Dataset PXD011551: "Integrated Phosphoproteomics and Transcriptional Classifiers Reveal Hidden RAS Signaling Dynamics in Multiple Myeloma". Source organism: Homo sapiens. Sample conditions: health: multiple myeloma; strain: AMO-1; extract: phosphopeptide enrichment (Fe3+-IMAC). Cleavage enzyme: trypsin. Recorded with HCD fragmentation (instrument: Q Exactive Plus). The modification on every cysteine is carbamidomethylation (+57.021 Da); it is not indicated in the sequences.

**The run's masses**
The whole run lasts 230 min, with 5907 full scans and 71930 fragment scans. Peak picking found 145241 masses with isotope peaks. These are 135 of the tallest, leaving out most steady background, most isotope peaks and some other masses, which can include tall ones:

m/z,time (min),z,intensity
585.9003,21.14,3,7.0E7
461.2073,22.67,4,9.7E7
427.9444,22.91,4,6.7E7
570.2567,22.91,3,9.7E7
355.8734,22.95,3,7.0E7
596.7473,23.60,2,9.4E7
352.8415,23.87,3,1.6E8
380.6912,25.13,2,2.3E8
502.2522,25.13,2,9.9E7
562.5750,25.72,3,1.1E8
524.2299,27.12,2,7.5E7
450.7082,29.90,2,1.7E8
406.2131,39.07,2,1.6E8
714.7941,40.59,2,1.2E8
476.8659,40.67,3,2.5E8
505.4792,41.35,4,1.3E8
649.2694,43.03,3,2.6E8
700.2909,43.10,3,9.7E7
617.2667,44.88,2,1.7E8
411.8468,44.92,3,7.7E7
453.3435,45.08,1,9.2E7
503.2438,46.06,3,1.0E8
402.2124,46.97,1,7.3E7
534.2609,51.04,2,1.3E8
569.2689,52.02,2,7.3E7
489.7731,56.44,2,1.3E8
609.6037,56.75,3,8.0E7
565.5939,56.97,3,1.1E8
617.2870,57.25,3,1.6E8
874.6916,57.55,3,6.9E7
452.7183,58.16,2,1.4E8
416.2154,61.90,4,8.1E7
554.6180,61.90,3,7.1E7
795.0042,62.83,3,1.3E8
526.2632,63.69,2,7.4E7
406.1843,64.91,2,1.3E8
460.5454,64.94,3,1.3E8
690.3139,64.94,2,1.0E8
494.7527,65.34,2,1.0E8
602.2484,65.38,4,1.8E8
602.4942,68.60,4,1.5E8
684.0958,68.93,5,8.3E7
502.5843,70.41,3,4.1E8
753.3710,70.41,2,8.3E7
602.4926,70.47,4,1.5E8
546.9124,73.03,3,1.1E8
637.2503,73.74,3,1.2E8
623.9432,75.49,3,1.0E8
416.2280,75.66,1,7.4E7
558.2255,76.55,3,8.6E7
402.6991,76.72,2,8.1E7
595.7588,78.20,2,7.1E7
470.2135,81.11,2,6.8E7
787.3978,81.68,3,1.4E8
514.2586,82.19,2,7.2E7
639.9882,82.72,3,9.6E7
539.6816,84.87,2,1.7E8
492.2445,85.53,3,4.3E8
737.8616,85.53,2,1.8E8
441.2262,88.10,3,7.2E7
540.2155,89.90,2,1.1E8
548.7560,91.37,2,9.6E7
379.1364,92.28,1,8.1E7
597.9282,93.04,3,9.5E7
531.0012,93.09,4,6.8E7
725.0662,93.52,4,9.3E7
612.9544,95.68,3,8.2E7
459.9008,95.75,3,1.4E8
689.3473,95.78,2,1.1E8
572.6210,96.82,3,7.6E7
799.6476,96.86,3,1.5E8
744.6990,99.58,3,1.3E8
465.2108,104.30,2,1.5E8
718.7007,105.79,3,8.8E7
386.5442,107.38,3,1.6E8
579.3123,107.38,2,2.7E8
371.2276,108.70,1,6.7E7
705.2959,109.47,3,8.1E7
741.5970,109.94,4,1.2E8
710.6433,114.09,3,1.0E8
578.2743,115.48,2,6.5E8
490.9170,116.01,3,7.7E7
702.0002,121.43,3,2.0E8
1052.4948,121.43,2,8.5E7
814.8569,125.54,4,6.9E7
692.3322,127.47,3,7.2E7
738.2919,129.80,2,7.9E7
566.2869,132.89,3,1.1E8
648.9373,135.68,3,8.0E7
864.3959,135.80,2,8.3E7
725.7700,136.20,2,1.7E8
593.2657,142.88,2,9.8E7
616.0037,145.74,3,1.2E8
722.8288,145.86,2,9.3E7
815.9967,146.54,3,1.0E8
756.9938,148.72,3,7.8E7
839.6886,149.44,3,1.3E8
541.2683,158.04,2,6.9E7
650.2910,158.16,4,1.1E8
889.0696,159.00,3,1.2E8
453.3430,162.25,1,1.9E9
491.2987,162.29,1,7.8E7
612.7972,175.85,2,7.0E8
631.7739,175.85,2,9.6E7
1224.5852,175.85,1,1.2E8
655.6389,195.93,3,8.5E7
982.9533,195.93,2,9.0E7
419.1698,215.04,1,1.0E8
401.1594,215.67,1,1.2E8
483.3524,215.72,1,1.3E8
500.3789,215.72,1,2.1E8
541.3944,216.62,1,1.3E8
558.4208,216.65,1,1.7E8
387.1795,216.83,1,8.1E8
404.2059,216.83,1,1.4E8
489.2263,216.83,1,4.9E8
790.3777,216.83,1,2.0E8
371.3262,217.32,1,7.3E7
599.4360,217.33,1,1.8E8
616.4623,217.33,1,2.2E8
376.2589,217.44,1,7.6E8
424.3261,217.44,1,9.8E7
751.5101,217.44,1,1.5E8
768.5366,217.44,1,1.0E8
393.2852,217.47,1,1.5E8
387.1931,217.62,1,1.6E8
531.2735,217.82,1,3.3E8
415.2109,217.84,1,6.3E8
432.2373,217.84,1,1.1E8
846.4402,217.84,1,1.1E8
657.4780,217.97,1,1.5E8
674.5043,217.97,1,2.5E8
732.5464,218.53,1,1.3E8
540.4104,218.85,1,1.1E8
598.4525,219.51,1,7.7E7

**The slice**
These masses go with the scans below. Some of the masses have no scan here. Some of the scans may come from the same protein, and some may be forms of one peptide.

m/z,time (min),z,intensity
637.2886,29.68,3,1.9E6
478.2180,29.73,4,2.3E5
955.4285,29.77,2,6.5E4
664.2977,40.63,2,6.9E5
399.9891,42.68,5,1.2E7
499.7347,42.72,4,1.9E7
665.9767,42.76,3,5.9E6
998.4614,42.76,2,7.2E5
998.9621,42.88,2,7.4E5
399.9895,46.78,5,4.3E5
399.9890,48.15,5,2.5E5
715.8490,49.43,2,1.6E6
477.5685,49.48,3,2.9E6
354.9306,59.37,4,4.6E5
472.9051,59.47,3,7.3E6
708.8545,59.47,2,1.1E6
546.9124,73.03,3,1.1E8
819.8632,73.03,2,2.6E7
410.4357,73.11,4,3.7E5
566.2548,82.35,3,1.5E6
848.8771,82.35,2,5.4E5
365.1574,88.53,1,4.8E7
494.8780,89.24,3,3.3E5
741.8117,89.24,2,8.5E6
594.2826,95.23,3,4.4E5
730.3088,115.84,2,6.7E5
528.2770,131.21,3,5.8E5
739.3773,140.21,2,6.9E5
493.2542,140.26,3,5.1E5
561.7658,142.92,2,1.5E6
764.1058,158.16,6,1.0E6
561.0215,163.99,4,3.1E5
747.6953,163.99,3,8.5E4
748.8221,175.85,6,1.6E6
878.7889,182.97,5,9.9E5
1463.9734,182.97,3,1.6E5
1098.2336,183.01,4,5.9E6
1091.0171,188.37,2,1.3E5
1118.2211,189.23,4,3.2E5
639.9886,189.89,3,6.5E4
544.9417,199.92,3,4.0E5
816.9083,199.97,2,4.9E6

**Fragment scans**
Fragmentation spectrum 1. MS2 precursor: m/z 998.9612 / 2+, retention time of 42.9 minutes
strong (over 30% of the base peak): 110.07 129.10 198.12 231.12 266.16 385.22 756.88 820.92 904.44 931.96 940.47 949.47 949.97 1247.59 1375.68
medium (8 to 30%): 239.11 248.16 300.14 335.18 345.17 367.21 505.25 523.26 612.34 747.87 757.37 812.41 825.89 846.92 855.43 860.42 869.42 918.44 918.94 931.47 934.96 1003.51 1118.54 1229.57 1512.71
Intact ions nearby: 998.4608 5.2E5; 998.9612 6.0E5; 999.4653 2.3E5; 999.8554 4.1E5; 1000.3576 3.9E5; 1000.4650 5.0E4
Suggested sequence: TSS(+79.97)KHKEDVYENLHTK via the M+1 peak (probable, 85%); alternatively T(+79.97)SSKHKEDVYENLHTK via the M+1 peak (outside chance, 10%); alternatively TS(+79.97)SKHKEDVYENLHTK via the M+1 peak (outside chance, 5%)
The site of the modification is ambiguous.
Annotation, taking the likeliest candidate:
- 110.07: imm H
- 129.10: y1-H2O
- 239.11: int(HT)
- 248.16: y2
- 266.16: int(KH)
- 367.21: y3-H2O
- 385.22: y3
- 523.26: b5-H3PO4
- 612.34: y5
- 747.87: y12-H2O^2
- 756.88: y12^2
- 757.37: b13-H3PO4^2
- 812.41: y13-NH3^2
- 820.92: y13^2
- 825.89: b14-H3PO4^2
- 855.43: y14-H3PO4^2
- 904.44: y7
- 949.47: parent-H3PO4^2
- 949.97: parent-H3PO4^2 isotope
- 1003.51: y8
- 1118.54: y9
- 1229.57: y10-H2O
- 1247.59: y10
- 1375.68: y11

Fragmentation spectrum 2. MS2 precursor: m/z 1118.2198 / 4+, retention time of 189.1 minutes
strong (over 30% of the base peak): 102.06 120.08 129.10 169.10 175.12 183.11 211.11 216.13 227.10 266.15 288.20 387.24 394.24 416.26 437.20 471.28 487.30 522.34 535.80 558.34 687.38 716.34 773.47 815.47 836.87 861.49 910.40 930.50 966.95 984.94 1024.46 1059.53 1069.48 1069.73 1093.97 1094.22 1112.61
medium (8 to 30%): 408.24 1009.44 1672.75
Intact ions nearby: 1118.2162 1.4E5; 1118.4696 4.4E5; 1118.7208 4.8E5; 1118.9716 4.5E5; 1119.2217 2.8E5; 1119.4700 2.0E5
Suggested sequence: (-17.03)-QVEPPAKKPAT(+79.97)PAEDDEDDDIDLFGS(+79.97)DNEEEDKEAAQLR (probable, 90%)
Annotation:
- 102.06: imm E
- 120.08: imm F
- 169.10: int(PA)
- 175.12: y1
- 183.11: a2
- 211.11: b2
- 227.10: int(EP)
- 266.15: int(PPA)
- 288.20: y2
- 394.24: int(PPAK)
- 408.24: y7^2
- 416.26: y3
- 437.20: b4
- 487.30: y4
- 522.34: int(PPAKK)
- 558.34: y5
- 687.38: y6
- 716.34: y12^2
- 815.47: y7
- 836.87: y15-H3PO4^2
- 861.49: b8
- 910.40: y16-H3PO4^2
- 930.50: y8
- 966.95: y17-H3PO4^2
- 1024.46: y18-H3PO4^2
- 1112.61: b11-H3PO4

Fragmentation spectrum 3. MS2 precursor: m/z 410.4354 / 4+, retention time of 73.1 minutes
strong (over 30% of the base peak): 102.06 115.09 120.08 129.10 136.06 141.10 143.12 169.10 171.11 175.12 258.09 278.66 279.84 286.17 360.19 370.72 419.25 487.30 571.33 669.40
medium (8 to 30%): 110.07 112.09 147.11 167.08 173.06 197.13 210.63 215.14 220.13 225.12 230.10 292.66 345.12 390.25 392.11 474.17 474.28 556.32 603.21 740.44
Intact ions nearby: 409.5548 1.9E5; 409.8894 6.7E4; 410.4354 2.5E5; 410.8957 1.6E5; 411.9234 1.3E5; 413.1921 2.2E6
Suggested sequence: PCSEETPAIS(+79.97)PSKR (secure, 99%)
Annotation:
- 102.06: imm E
- 112.09: imm R-NH3
- 175.12: y1
- 230.10: a2
- 258.09: b2
- 278.66: y5-H3PO4^2
- 345.12: b3
- 370.72: y7-H3PO4^2
- 390.25: y3
- 419.25: y8-H3PO4^2
- 474.17: b4
- 487.30: y4
- 556.32: y5-H3PO4
- 603.21: b5
- 669.40: y6-H3PO4
- 740.44: y7-H3PO4

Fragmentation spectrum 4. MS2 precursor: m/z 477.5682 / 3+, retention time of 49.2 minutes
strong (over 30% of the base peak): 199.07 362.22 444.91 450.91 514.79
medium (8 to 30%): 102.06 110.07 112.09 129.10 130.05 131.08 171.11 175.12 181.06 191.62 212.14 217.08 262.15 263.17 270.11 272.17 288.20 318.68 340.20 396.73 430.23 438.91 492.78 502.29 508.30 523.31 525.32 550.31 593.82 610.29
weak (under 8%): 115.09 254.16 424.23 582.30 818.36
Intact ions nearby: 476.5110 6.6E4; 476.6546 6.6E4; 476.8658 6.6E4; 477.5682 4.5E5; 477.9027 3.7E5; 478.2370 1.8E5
Suggested sequence: (+42.01)-SSAPRS(+79.97)PTPRPR (secure, 98%)
Annotation:
- 102.06: a1
- 112.09: imm R-NH3
- 130.05: b1
- 175.12: y1
- 199.07: b2-H2O
- 217.08: b2
- 254.16: y2-H2O
- 263.17: y4^2
- 270.11: b3-H2O
- 272.17: y2
- 362.22: y6^2
- 396.73: y7-H3PO4^2
- 444.91: parent-H3PO4^3
- 508.30: y4-NH3
- 523.31: y9-H3PO4^2
- 525.32: y4
- 610.29: b6-H3PO4

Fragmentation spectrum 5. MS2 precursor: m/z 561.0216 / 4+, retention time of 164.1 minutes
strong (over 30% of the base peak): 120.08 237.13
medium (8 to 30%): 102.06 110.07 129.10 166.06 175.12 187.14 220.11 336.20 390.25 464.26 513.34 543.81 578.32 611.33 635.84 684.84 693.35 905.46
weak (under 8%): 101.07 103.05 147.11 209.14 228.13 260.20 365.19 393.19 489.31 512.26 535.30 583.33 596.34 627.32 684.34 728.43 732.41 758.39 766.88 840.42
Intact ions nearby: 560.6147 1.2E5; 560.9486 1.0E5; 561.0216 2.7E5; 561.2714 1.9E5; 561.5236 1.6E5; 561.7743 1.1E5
Suggested sequence: VHVQFFDDS(+79.97)PTRGWVSKR (secure, 99%)
Annotation:
- 101.07: imm Q
- 110.07: imm H
- 120.08: imm F
- 175.12: y1
- 209.14: a2
- 228.13: int(VQ)
- 237.13: b2
- 336.20: b3
- 365.19: int(HVQ)
- 390.25: y3
- 464.26: b4
- 489.31: y4
- 535.30: y9-NH3^2
- 543.81: y9^2
- 578.32: y10-H3PO4^2
- 583.33: a5
- 611.33: b5
- 635.84: y11-H3PO4^2
- 693.35: y12-H3PO4^2
- 732.41: y6
- 766.88: y13-H3PO4^2
- 840.42: y14-H3PO4^2

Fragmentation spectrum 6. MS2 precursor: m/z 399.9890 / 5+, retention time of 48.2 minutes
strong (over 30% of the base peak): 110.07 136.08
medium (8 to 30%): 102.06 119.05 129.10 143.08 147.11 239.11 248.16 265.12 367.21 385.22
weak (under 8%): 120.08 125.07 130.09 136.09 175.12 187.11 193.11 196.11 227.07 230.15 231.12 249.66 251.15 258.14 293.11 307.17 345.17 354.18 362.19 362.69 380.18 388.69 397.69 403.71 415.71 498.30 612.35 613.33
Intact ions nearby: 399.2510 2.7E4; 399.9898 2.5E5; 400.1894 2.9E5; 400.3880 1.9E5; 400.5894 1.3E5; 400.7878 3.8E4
Suggested sequence: TSS(+79.97)KHKEDVYENLHTK (outside chance, 35%); alternatively TS(+79.97)SKHKEDVYENLHTK (outside chance, 30%); alternatively TSSKHKEDVY(+79.97)ENLHTK (outside chance, 10%); alternatively T(+79.97)SSKHKEDVYENLHTK (outside chance, 10%)
The site of the modification is ambiguous.
Annotation, taking the likeliest candidate:
- 102.06: imm E
- 110.07: imm H
- 129.10: y1-H2O
- 130.09: y1-NH3
- 136.08: imm Y
- 147.11: y1
- 193.11: y3^2
- 230.15: y2-H2O
- 239.11: int(HT)
- 248.16: y2
- 249.66: y4^2
- 251.15: int(LH)
- 258.14: int(KE)
- 265.12: int(YE-CO)
- 293.11: int(YE)
- 362.19: y6-H2O^2
- 362.69: y6-NH3^2
- 367.21: y3-H2O
- 385.22: y3
- 498.30: y4
- 612.35: y5

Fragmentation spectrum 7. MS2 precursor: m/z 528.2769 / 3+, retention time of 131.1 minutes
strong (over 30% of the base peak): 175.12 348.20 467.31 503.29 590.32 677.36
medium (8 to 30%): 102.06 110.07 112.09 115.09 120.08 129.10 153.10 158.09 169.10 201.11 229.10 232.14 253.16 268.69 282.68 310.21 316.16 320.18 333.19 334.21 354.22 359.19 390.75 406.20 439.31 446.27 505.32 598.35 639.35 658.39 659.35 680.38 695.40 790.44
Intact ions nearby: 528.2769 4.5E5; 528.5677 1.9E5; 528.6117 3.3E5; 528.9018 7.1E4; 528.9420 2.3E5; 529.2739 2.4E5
Suggested sequence: RKS(+79.97)LPMLSSGLTGR (secure, 99%)
Annotation:
- 112.09: imm R-NH3
- 158.09: y1-NH3
- 175.12: y1
- 201.11: int(PM-CO)
- 229.10: int(PM)
- 232.14: y2
- 282.68: b5-H3PO4^2
- 316.16: y3-NH3
- 333.19: y3
- 348.20: b6-H3PO4^2
- 354.22: b3-H3PO4
- 359.19: int(SGLT)
- 446.27: y4
- 467.31: b4-H3PO4
- 503.29: y5
- 590.32: y6
- 659.35: y7-H2O
- 677.36: y7
- 695.40: b6-H3PO4
- 790.44: y8

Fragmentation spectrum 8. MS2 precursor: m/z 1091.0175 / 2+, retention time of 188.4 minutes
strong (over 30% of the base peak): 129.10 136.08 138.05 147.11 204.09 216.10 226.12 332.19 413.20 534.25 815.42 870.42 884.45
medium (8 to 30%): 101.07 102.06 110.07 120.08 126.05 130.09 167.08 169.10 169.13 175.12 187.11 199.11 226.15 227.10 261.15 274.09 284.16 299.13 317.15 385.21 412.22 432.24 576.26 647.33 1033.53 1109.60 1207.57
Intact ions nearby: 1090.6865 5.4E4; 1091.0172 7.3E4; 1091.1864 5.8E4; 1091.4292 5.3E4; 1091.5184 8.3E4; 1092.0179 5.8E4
Suggested sequence: QSTLYSFFPKS(+79.97)PALSDANK (secure, 99%)
Annotation:
- 101.07: a1
- 120.08: imm F
- 129.10: y1-H2O
- 130.09: y1-NH3
- 136.08: imm Y
- 147.11: y1
- 169.10: int(PA)
- 216.10: b2
- 226.15: int(PK)
- 261.15: y2
- 299.13: b3-H2O
- 317.15: b3
- 332.19: y3
- 412.22: b4-H2O
- 413.20: b4-NH3
- 534.25: y5
- 576.26: b5-NH3
- 647.33: y6
- 815.42: y8
- 884.45: y9-H3PO4
- 1109.60: y11-H3PO4
- 1207.57: y11

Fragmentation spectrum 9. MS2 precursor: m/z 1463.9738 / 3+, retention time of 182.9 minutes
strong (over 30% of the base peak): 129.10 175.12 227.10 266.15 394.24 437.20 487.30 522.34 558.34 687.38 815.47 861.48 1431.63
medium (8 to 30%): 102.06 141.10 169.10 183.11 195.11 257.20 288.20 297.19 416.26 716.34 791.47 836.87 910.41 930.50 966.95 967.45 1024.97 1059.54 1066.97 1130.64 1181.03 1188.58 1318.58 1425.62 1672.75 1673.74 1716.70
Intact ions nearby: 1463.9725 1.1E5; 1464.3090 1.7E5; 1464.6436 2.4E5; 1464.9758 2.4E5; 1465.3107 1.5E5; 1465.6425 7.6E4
Against scan 2, this peptide measures about 79.95 Da lighter. Recurring here: that scan's y2, y3, y4, y5, y6, y7, y8 and y12^2.
Suggested sequence: (-17.03)-QVEPPAKKPATPAEDDEDDDIDLFGS(+79.97)DNEEEDKEAAQLR (probable, 90%)
Annotation:
- 102.06: imm E
- 141.10: int(PA-CO)
- 169.10: int(PA)
- 175.12: y1
- 183.11: a2
- 195.11: int(PP)
- 227.10: int(EP)
- 257.20: int(KK)
- 266.15: int(PPA)
- 288.20: y2
- 297.19: int(PAK)
- 394.24: int(PPAK)
- 416.26: y3
- 437.20: b4
- 487.30: y4
- 522.34: int(PPAKK)
- 558.34: y5
- 687.38: y6
- 716.34: y12^2
- 815.47: y7
- 836.87: y15-H3PO4^2
- 861.48: b8
- 910.41: y16-H3PO4^2
- 930.50: y8
- 966.95: y17-H3PO4^2
- 967.45: y17-H3PO4^2 isotope
- 1059.54: y9
- 1188.58: y10
- 1672.75: y15-H3PO4
- 1673.74: y15-H3PO4 isotope
- 1716.70: y30^2

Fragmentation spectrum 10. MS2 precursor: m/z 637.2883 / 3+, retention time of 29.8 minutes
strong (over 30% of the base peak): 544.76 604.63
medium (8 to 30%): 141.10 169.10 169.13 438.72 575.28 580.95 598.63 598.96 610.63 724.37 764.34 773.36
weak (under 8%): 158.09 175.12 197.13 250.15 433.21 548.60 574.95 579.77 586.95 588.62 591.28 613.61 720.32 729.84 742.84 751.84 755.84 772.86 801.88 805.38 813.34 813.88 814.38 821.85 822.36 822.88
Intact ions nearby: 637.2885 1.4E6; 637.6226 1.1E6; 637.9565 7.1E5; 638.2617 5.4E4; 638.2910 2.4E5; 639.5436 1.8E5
Suggested sequence: APVSGSRS(+79.97)PDREASGSGGR (favoured, 75%); alternatively APVS(+79.97)GSRSPDREASGSGGR (outside chance, 10%); alternatively APVSGS(+79.97)RSPDREASGSGGR (outside chance, 5%)
The site of the modification is ambiguous.
Annotation, taking the likeliest candidate:
- 141.10: a2
- 158.09: y1-NH3
- 169.10: b2
- 169.13: int(PV-CO)
- 175.12: y1
- 197.13: int(PV)
- 250.15: b3-H2O
- 433.21: y5
- 438.72: y9^2
- 544.76: y11^2
- 591.28: y7
- 604.63: parent-H3PO4^3
- 613.61: y18^3
- 720.32: y8
- 724.37: b8-H3PO4
- 772.86: y16-H3PO4^2
- 773.36: y16-H3PO4^2 isotope
- 813.34: y16-NH3^2
- 821.85: y16^2
- 822.36: b8

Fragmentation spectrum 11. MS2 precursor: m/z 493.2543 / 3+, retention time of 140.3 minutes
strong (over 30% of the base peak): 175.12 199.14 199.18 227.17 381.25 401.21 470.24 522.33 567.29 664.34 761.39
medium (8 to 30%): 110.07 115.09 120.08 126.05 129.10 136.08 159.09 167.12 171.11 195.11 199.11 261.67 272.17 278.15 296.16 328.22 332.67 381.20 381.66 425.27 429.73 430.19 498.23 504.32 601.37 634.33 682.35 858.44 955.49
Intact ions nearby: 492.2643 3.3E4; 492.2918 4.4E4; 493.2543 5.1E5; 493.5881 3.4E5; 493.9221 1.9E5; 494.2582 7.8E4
Suggested sequence: LITPPPPPPS(+79.97)PER (secure, 99%)
Annotation:
- 167.12: int(PP-CO)
- 171.11: int(TP-CO)
- 175.12: y1
- 195.11: int(PP)
- 199.11: int(TP)
- 199.18: a2
- 227.17: b2
- 278.15: int(TPP-H2O)
- 296.16: int(TPP)
- 328.22: b3
- 332.67: y6-H3PO4^2
- 381.20: y7-H3PO4^2
- 381.66: y6^2
- 401.21: y3
- 425.27: b4
- 429.73: y8-H3PO4^2
- 430.19: y7^2
- 470.24: y4-H3PO4
- 504.32: b5-H2O
- 522.33: b5
- 567.29: y5-H3PO4
- 601.37: b6-H2O
- 664.34: y6-H3PO4
- 761.39: y7-H3PO4
- 858.44: y8-H3PO4
- 955.49: y9-H3PO4

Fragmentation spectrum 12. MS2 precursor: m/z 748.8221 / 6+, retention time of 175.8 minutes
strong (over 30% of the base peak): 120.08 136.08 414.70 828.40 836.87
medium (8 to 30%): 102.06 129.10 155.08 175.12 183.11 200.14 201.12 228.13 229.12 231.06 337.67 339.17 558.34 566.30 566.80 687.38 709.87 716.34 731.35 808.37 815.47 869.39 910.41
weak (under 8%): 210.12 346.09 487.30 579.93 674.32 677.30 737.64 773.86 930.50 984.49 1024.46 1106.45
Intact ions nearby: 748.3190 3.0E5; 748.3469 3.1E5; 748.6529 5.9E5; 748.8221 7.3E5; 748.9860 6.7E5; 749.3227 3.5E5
Suggested sequence: QVEPPAKKPAT(+79.97)PAEDDEDDDIDLFGS(+79.97)DNEEEDKEAAQLR via the M+1 peak (probable, 85%)
Annotation:
- 102.06: imm E
- 120.08: imm F
- 175.12: y1
- 200.14: a2
- 201.12: int(VE-CO)
- 210.12: b2-H2O
- 228.13: b2
- 229.12: int(VE)
- 231.06: int(DD)
- 339.17: b3-H2O
- 346.09: int(DDD)
- 487.30: y4
- 558.34: y5
- 687.38: y6
- 716.34: y12^2
- 773.86: y13^2
- 808.37: y14-H3PO4^2
- 815.47: y7
- 836.87: y15-H3PO4^2
- 869.39: b16-NH3^2
- 910.41: y16-H3PO4^2
- 930.50: y8
- 1024.46: y18-H3PO4^2
- 1106.45: b20-NH3^2

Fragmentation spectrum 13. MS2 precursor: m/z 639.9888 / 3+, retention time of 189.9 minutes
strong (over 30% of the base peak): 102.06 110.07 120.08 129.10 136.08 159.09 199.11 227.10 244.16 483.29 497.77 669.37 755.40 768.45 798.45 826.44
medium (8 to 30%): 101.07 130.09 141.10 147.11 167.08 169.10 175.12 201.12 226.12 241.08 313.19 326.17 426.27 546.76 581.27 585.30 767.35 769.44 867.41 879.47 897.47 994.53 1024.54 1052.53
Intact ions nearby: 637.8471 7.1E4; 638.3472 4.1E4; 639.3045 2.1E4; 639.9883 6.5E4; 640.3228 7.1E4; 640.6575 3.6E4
Suggested sequence: ERIGELGAPEVWGLS(+79.97)PK (secure, 99%)
Annotation:
- 102.06: a1
- 129.10: y1-H2O
- 130.09: y1-NH3
- 141.10: int(AP-CO)
- 147.11: y1
- 159.09: imm W
- 169.10: int(AP)
- 199.11: int(PE-CO)
- 226.12: int(GAP)
- 227.10: int(PE)
- 244.16: y2
- 313.19: y3-H3PO4
- 326.17: int(PEV)
- 426.27: y4-H3PO4
- 483.29: y5-H3PO4
- 497.77: y9-H3PO4^2
- 546.76: y9^2
- 581.27: y5
- 585.30: b5
- 669.37: y6-H3PO4
- 755.40: b7
- 767.35: y6
- 768.45: y7-H3PO4
- 798.45: a8
- 826.44: b8
- 897.47: y8-H3PO4
- 994.53: y9-H3PO4
- 1024.54: a10
- 1052.53: b10

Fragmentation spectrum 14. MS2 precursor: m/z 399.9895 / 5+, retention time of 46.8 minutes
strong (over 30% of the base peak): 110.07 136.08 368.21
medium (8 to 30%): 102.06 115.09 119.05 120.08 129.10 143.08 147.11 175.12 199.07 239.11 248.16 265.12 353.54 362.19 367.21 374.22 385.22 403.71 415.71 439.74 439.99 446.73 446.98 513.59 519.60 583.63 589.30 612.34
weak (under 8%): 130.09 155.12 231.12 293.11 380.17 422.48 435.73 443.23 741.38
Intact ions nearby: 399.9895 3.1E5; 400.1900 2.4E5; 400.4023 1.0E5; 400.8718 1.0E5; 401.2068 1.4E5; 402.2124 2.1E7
Suggested sequence: TS(+79.97)SKHKEDVYENLHTK (outside chance, 35%); alternatively TSS(+79.97)KHKEDVYENLHTK (outside chance, 30%); alternatively TSSKHKEDVY(+79.97)ENLHTK (outside chance, 15%); alternatively T(+79.97)SSKHKEDVYENLHTK (outside chance, 10%)
The site of the modification is ambiguous.
Annotation, taking the likeliest candidate:
- 102.06: imm E
- 110.07: imm H
- 129.10: y1-H2O
- 130.09: y1-NH3
- 136.08: imm Y
- 147.11: y1
- 248.16: y2
- 362.19: y6-H2O^2
- 367.21: y3-H2O
- 385.22: y3
- 612.34: y5
- 741.38: y6

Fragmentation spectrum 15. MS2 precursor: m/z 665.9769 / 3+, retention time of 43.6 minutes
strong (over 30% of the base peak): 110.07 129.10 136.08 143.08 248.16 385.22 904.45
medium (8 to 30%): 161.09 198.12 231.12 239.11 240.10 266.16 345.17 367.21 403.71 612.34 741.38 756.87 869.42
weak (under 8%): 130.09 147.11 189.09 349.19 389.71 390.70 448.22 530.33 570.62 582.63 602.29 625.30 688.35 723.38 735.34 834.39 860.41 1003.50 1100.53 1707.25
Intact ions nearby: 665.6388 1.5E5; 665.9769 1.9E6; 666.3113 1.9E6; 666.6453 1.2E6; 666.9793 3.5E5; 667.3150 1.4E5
Suggested sequence: TSS(+79.97)KHKEDVYENLHTK (probable, 85%); alternatively TS(+79.97)SKHKEDVYENLHTK (outside chance, 10%)
The site of the modification is ambiguous.
Annotation, taking the likeliest candidate:
- 110.07: imm H
- 129.10: y1-H2O
- 130.09: y1-NH3
- 136.08: imm Y
- 147.11: y1
- 161.09: a2
- 189.09: b2
- 239.11: int(HT)
- 248.16: y2
- 266.16: int(KH)
- 367.21: y3-H2O
- 385.22: y3
- 390.70: b7-H3PO4^2
- 448.22: b8-H3PO4^2
- 612.34: y5
- 688.35: y11^2
- 723.38: y6-H2O
- 741.38: y6
- 756.87: y12^2
- 904.45: y7
- 1003.50: y8
- 1100.53: y9-H2O

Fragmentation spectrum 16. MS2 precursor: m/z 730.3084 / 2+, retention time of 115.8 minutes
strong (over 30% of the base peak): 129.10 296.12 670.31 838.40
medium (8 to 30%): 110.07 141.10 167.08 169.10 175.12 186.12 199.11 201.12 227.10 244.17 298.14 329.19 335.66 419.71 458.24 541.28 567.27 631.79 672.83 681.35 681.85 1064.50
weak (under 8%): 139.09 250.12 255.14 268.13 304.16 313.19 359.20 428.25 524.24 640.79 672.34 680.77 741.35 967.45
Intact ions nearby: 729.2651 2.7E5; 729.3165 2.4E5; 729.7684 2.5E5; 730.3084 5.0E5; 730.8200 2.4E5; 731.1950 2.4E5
Suggested sequence: DLS(+79.97)PEPAPDEGPR (secure, 99%)
Annotation:
- 141.10: int(PA-CO)
- 169.10: int(PA)
- 175.12: y1
- 199.11: int(PE-CO)
- 201.12: a2
- 227.10: int(PE)
- 255.14: y2-NH3
- 298.14: b3-H3PO4
- 329.19: y3
- 335.66: y6^2
- 419.71: y8^2
- 458.24: y4
- 524.24: b5-H3PO4
- 567.27: y11-H3PO4^2
- 670.31: y6
- 741.35: y7
- 838.40: y8
- 967.45: y9
- 1064.50: y10

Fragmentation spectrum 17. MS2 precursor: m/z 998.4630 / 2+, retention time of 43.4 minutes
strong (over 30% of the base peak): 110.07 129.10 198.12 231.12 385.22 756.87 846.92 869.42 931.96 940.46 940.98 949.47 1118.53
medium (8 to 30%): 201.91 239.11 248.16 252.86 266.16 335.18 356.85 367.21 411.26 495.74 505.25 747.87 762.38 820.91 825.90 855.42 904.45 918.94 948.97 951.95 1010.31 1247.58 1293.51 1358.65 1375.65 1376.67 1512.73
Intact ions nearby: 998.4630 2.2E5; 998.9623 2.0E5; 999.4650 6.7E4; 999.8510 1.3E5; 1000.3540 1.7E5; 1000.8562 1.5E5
Suggested sequence: TSS(+79.97)KHKEDVYENLHTK (uncertain, 50%); alternatively T(+79.97)SSKHKEDVYENLHTK (outside chance, 35%); alternatively TS(+79.97)SKHKEDVYENLHTK (outside chance, 15%)
The site of the modification is ambiguous.
Annotation, taking the likeliest candidate:
- 110.07: imm H
- 129.10: y1-H2O
- 239.11: int(HT)
- 248.16: y2
- 266.16: int(KH)
- 367.21: y3-H2O
- 385.22: y3
- 747.87: y12-H2O^2
- 756.87: y12^2
- 820.91: y13^2
- 825.90: b14-H3PO4^2
- 855.42: y14-H3PO4^2
- 904.45: y7
- 949.47: parent-H3PO4^2
- 1118.53: y9
- 1247.58: y10
- 1358.65: y11-NH3
- 1512.73: y12

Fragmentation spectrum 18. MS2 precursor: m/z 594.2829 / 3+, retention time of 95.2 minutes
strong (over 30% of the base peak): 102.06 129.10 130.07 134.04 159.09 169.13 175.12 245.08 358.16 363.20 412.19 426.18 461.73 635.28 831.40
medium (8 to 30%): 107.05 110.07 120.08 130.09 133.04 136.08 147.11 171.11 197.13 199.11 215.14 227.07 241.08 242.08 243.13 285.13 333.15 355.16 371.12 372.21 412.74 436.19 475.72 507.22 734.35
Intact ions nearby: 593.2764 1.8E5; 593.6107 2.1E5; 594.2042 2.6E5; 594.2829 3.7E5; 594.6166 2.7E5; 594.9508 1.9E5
Suggested sequence: RRT(+79.97)NGWVPVGAACEK (secure, 99%)
Annotation:
- 102.06: imm E
- 129.10: y1-H2O
- 130.09: y1-NH3
- 133.04: imm C(cam)
- 147.11: y1
- 159.09: imm W
- 333.15: b5^2
- 426.18: b6^2
- 436.19: y3
- 475.72: b7^2
- 507.22: y4
- 635.28: y6
- 734.35: y7
- 831.40: y8

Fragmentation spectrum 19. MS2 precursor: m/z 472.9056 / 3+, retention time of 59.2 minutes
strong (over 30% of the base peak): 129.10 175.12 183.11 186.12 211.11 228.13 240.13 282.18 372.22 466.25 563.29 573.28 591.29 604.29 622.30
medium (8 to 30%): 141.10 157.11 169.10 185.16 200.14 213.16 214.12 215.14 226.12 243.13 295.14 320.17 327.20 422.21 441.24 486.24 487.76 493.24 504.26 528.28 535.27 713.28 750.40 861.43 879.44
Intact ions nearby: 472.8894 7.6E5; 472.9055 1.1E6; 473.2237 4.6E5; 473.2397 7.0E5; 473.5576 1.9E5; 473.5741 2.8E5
Suggested sequence: LNVLEKSS(+79.97)PGHR (probable, 95%)
Annotation:
- 157.11: y1-H2O
- 175.12: y1
- 200.14: a2
- 211.11: b2-NH3
- 228.13: b2
- 327.20: b3
- 466.25: y4
- 535.27: y5-H3PO4
- 622.30: y6-H3PO4
- 750.40: y7-H3PO4
- 879.44: y8-H3PO4

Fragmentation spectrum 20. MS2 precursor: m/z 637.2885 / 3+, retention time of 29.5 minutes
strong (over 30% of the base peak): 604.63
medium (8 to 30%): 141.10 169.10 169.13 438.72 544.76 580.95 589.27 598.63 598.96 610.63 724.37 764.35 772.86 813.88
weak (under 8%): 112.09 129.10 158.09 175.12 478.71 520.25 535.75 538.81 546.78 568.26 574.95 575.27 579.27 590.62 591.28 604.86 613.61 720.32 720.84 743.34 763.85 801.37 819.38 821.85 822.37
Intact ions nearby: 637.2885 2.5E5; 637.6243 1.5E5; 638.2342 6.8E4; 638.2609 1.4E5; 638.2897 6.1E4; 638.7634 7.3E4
Suggested sequence: APVSGSRS(+79.97)PDREASGSGGR (probable, 95%)
Annotation:
- 112.09: imm R-NH3
- 141.10: a2
- 158.09: y1-NH3
- 169.10: b2
- 175.12: y1
- 438.72: y9^2
- 520.25: y6
- 535.75: y11-H2O^2
- 544.76: y11^2
- 546.78: b11-H3PO4^2
- 579.27: y12-H3PO4^2
- 591.28: y7
- 604.63: parent-H3PO4^3
- 613.61: y18^3
- 720.32: y8
- 724.37: b8-H3PO4
- 772.86: y16-H3PO4^2
- 819.38: b18-H3PO4^2
- 821.85: y16^2

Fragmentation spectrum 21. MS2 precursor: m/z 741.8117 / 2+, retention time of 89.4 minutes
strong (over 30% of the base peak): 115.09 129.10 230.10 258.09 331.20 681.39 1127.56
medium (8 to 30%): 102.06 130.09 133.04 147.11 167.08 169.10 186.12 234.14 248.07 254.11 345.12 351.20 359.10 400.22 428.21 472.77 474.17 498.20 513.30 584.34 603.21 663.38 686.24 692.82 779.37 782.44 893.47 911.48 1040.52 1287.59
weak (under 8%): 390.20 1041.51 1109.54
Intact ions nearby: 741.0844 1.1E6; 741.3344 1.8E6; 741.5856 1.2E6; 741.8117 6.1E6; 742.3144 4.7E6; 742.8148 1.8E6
Relative to scan 3, the neutral mass is about 156.10 Da lighter. Recurring here: scan 3's b2, b3, b4 and b5. Moved by the same mass: that scan's y3 to 234.14 (y2 here), y4 to 331.20 (y3 here).
Suggested sequence: PCSEETPAIS(+79.97)PSK (secure, 99%)
Annotation:
- 102.06: imm E
- 129.10: y1-H2O
- 130.09: y1-NH3
- 133.04: imm C(cam)
- 147.11: y1
- 169.10: int(PA)
- 230.10: a2
- 234.14: y2
- 248.07: int(CS)
- 258.09: b2
- 331.20: y3
- 345.12: b3
- 390.20: y7^2
- 400.22: y4-H3PO4
- 474.17: b4
- 498.20: y4
- 513.30: y5-H3PO4
- 584.34: y6-H3PO4
- 603.21: b5
- 681.39: y7-H3PO4
- 686.24: b6-H2O
- 692.82: parent-H3PO4^2
- 779.37: y7
- 782.44: y8-H3PO4
- 911.48: y9-H3PO4
- 1040.52: y10-H3PO4
- 1127.56: y11-H3PO4
- 1287.59: y12-H3PO4

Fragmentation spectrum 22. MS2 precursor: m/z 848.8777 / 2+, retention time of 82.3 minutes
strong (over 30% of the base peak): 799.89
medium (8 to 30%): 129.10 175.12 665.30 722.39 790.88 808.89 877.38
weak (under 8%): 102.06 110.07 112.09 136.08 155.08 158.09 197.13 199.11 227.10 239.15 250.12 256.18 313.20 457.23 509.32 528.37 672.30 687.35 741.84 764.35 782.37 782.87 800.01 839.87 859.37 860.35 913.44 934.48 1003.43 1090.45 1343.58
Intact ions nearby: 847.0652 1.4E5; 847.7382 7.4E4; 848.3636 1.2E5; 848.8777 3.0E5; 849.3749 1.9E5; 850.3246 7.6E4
Suggested sequence: VRGPVSGS(+79.97)PDSMNASR (probable, 85%)
Annotation:
- 112.09: imm R-NH3
- 155.08: int(GP)
- 158.09: y1-NH3
- 175.12: y1
- 197.13: int(PV)
- 239.15: b2-NH3
- 256.18: b2
- 313.20: b3
- 509.32: b5
- 665.30: y6
- 672.30: y14-H3PO4^2
- 722.39: b8-H3PO4
- 799.89: parent-H3PO4^2
- 839.87: parent-H2O^2
- 859.37: y8-H2O
- 860.35: y8-NH3
- 877.38: y8
- 934.48: b10-H3PO4
- 1003.43: y10-H3PO4
- 1090.45: y11-H3PO4

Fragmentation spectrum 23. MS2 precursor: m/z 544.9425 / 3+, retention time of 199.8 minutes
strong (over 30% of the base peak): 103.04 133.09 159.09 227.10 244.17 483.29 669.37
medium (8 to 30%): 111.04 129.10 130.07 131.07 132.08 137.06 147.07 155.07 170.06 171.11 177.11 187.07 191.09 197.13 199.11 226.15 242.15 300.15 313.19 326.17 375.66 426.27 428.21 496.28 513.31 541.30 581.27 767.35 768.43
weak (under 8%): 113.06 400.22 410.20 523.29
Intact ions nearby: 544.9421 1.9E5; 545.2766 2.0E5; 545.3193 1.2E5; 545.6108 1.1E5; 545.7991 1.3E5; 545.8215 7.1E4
Compared with scan 13, the neutral mass is about 285.14 Da lighter. The peaks in common include scan 13's y2, y5 and y6. Shifted by that mass: that scan's b5 to 300.15 (b3 here), b8 to 541.30 (b6 here).
Suggested sequence: IGELGAPEVWGLS(+79.97)PK (secure, 99%)
Annotation:
- 129.10: y1-H2O
- 159.09: imm W
- 171.11: b2
- 187.07: int(GE)
- 199.11: int(PE-CO)
- 226.15: y2-H2O
- 227.10: int(PE)
- 242.15: y5-H3PO4^2
- 244.17: y2
- 300.15: b3
- 313.19: y3-H3PO4
- 326.17: int(PEV)
- 375.66: y6-NH3^2
- 426.27: y4-H3PO4
- 483.29: y5-H3PO4
- 513.31: a6
- 523.29: b6-H2O
- 541.30: b6
- 581.27: y5
- 669.37: y6-H3PO4
- 767.35: y6
- 768.43: y7-H3PO4

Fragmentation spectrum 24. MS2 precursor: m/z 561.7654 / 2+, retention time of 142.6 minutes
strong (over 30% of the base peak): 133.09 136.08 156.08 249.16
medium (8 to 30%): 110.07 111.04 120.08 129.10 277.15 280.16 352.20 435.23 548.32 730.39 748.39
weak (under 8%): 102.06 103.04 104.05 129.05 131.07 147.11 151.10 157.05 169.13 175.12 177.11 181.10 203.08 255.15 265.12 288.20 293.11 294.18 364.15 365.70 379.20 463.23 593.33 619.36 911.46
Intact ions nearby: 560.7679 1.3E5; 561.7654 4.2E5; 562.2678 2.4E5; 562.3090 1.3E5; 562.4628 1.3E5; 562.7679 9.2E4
Suggested sequence: LYEALT(+79.97)PVH (secure, 99%)
Annotation:
- 102.06: imm E
- 110.07: imm H
- 136.08: imm Y
- 156.08: y1
- 249.16: a2
- 255.15: y2
- 265.12: int(YE-CO)
- 277.15: b2
- 293.11: int(YE)
- 352.20: y3
- 364.15: int(YEA)
- 435.23: y4-H3PO4
- 548.32: y5-H3PO4
- 619.36: y6-H3PO4
- 748.39: y7-H3PO4
- 911.46: y8-H3PO4

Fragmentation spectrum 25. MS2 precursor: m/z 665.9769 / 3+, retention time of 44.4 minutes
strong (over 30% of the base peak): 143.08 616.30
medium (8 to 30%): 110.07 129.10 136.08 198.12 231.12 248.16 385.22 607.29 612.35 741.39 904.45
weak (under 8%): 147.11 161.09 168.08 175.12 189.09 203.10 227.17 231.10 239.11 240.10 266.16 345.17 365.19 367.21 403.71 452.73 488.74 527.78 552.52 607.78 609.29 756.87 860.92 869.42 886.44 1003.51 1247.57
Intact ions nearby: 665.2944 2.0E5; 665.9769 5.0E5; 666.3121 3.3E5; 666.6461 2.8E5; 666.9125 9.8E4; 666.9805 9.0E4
The same precursor as scan 15. The peaks in common include that scan's b2, y1, y2, y3, y5, y6, y7 and y12^2.
Suggested sequence: TSS(+79.97)KHKEDVYENLHTK (probable, 85%); alternatively TS(+79.97)SKHKEDVYENLHTK (outside chance, 5%); alternatively T(+79.97)SSKHKEDVYENLHTK (outside chance, 5%)
The site of the modification is ambiguous.
Annotation, taking the likeliest candidate:
- 110.07: imm H
- 129.10: y1-H2O
- 136.08: imm Y
- 147.11: y1
- 161.09: a2
- 189.09: b2
- 248.16: y2
- 365.19: int(NLH)
- 367.21: y3-H2O
- 385.22: y3
- 452.73: y7^2
- 612.35: y5
- 741.39: y6
- 756.87: y12^2
- 886.44: y7-H2O
- 904.45: y7

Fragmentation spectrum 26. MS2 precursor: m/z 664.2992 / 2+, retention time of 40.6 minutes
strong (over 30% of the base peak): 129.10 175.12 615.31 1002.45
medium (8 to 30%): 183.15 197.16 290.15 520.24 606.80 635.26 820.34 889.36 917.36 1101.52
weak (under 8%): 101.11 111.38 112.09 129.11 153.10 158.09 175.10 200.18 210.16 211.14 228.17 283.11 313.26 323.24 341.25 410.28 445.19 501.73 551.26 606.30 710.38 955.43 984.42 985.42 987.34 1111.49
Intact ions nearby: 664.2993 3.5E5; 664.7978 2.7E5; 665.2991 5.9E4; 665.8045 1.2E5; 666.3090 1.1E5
Suggested sequence: KVLS(+79.97)GQDTEDR (secure, 99%)
Annotation:
- 101.11: a1
- 112.09: imm R-NH3
- 129.11: imm R
- 158.09: y1-NH3
- 175.12: y1
- 200.18: a2
- 210.16: b2-H2O
- 211.14: b2-NH3
- 228.17: b2
- 290.15: y2
- 313.26: a3
- 323.24: b3-H2O
- 341.25: b3
- 410.28: b4-H3PO4
- 445.19: y8-H3PO4^2
- 501.73: y9-H3PO4^2
- 520.24: y4
- 551.26: y10-H3PO4^2
- 615.31: parent-H3PO4^2
- 635.26: y5
- 710.38: b7-H3PO4
- 820.34: y7
- 889.36: y8-H3PO4
- 987.34: y8
- 1002.45: y9-H3PO4
- 1101.52: y10-H3PO4

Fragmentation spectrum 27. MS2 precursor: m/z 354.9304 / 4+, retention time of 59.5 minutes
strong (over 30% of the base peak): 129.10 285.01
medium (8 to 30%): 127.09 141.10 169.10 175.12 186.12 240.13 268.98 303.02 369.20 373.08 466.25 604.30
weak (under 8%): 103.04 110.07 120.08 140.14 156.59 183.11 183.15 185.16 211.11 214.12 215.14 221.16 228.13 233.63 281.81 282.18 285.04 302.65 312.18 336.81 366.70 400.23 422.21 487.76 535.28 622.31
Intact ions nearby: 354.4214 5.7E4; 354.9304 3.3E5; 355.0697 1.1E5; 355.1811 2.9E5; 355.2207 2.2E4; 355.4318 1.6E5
Same neutral mass as scan 19, at another charge and at about the same time. Recurring here: that scan's b2, y1 and y4.
Suggested sequence: LNVLEKSS(+79.97)PGHR (probable, 90%); alternatively LNVLEKS(+79.97)SPGHR (outside chance, 10%)
The site of the modification is ambiguous.
Annotation, taking the likeliest candidate:
- 110.07: imm H
- 156.59: y2^2
- 175.12: y1
- 211.11: b2-NH3
- 228.13: b2
- 233.63: y4^2
- 312.18: y2
- 369.20: y3
- 466.25: y4
- 535.28: y5-H3PO4
- 622.31: y6-H3PO4

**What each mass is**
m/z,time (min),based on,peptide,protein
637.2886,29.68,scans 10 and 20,APVSGSRS(+79.97)PDREASGSGGR,NKAP
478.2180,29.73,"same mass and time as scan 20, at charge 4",APVSGSRS(+79.97)PDREASGSGGR,NKAP
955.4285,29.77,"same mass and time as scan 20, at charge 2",APVSGSRS(+79.97)PDREASGSGGR,NKAP
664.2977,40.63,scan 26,KVLS(+79.97)GQDTEDR,SFT2D2
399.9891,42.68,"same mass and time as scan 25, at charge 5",TSS(+79.97)KHKEDVYENLHTK (site uncertain),PTPN6
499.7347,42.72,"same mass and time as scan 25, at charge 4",TSS(+79.97)KHKEDVYENLHTK (site uncertain),PTPN6
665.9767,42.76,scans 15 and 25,TSS(+79.97)KHKEDVYENLHTK (site uncertain),PTPN6
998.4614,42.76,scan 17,TSS(+79.97)KHKEDVYENLHTK (site uncertain),PTPN6
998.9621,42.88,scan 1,TSS(+79.97)KHKEDVYENLHTK via the M+1 peak (site uncertain),PTPN6
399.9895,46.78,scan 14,TS(+79.97)SKHKEDVYENLHTK (site uncertain),PTPN6
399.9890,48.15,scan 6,TSS(+79.97)KHKEDVYENLHTK (site uncertain),PTPN6
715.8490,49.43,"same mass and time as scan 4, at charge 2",(+42.01)-SSAPRS(+79.97)PTPRPR,PARVB
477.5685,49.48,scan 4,(+42.01)-SSAPRS(+79.97)PTPRPR,PARVB
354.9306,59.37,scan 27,LNVLEKSS(+79.97)PGHR (site uncertain),EEF1D
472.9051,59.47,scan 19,LNVLEKSS(+79.97)PGHR,EEF1D
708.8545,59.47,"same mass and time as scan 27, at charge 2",LNVLEKSS(+79.97)PGHR (site uncertain),EEF1D
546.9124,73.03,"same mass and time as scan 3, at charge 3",PCSEETPAIS(+79.97)PSKR,DUT
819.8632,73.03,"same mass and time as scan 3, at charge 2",PCSEETPAIS(+79.97)PSKR,DUT
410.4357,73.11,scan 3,PCSEETPAIS(+79.97)PSKR,DUT
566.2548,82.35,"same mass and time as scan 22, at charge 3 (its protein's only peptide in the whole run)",VRGPVSGS(+79.97)PDSMNASR,IKBKB (rests on one peptide)
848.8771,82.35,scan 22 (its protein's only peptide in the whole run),VRGPVSGS(+79.97)PDSMNASR,IKBKB (rests on one peptide)
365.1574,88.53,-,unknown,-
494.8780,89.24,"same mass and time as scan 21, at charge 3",PCSEETPAIS(+79.97)PSK,DUT
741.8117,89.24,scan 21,PCSEETPAIS(+79.97)PSK,DUT
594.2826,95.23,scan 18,RRT(+79.97)NGWVPVGAACEK,BAHD1
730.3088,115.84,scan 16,DLS(+79.97)PEPAPDEGPR,BAHD1
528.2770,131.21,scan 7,RKS(+79.97)LPMLSSGLTGR,BAHD1
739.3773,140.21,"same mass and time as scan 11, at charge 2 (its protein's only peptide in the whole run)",LITPPPPPPS(+79.97)PER,PRR11 (rests on one peptide)
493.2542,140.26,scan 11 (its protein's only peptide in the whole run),LITPPPPPPS(+79.97)PER,PRR11 (rests on one peptide)
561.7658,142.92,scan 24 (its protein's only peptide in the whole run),LYEALT(+79.97)PVH,CPSF3 (rests on one peptide)
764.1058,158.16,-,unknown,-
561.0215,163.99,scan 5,VHVQFFDDS(+79.97)PTRGWVSKR,MSH6
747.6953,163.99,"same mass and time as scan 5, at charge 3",VHVQFFDDS(+79.97)PTRGWVSKR,MSH6
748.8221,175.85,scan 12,QVEPPAKKPAT(+79.97)PAEDDEDDDIDLFGS(+79.97)DNEEEDKEAAQLR via the M+1 peak,EEF1D
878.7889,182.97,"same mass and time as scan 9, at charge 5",(-17.03)-QVEPPAKKPATPAEDDEDDDIDLFGS(+79.97)DNEEEDKEAAQLR,EEF1D
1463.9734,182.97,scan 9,(-17.03)-QVEPPAKKPATPAEDDEDDDIDLFGS(+79.97)DNEEEDKEAAQLR,EEF1D
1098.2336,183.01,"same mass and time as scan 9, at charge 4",(-17.03)-QVEPPAKKPATPAEDDEDDDIDLFGS(+79.97)DNEEEDKEAAQLR,EEF1D
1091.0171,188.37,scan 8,QSTLYSFFPKS(+79.97)PALSDANK,MSH6
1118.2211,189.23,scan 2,(-17.03)-QVEPPAKKPAT(+79.97)PAEDDEDDDIDLFGS(+79.97)DNEEEDKEAAQLR,EEF1D
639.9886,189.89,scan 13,ERIGELGAPEVWGLS(+79.97)PK,NKAP
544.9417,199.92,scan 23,IGELGAPEVWGLS(+79.97)PK,NKAP
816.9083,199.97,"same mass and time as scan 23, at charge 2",IGELGAPEVWGLS(+79.97)PK,NKAP

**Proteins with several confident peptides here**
- Scans 2, 9, 12, 19 and 27: 2 peptides of Elongation factor 1-delta (EEF1D, P29692). These scans cover residues 112-123 and 137-175 of its 281 residues.
- Scans 3 and 21: 2 peptides of Isoform 2 of Deoxyuridine 5'-triphosphate nucleotidohydrolase, mitochondrial (DUT, P33316-2). These scans cover residues 2-15 of its 164 residues.
- Scans 5 and 8: 2 peptides of DNA mismatch repair protein Msh6 (MSH6, P52701). These scans cover residues 4-22 and 129-146 of its 1360 residues.
- Scans 7, 16 and 18: 3 peptides of Bromo adjacent homology domain-containing 1 protein (BAHD1, Q8TBE0). These scans cover residues 6-19, 182-194 and 586-600 of its 780 residues.
- Scans 10, 13, 20 and 23: 3 peptides of NF-kappa-B-activating protein (NKAP, Q8N5F7). These scans cover residues 2-20 and 135-151 of its 415 residues.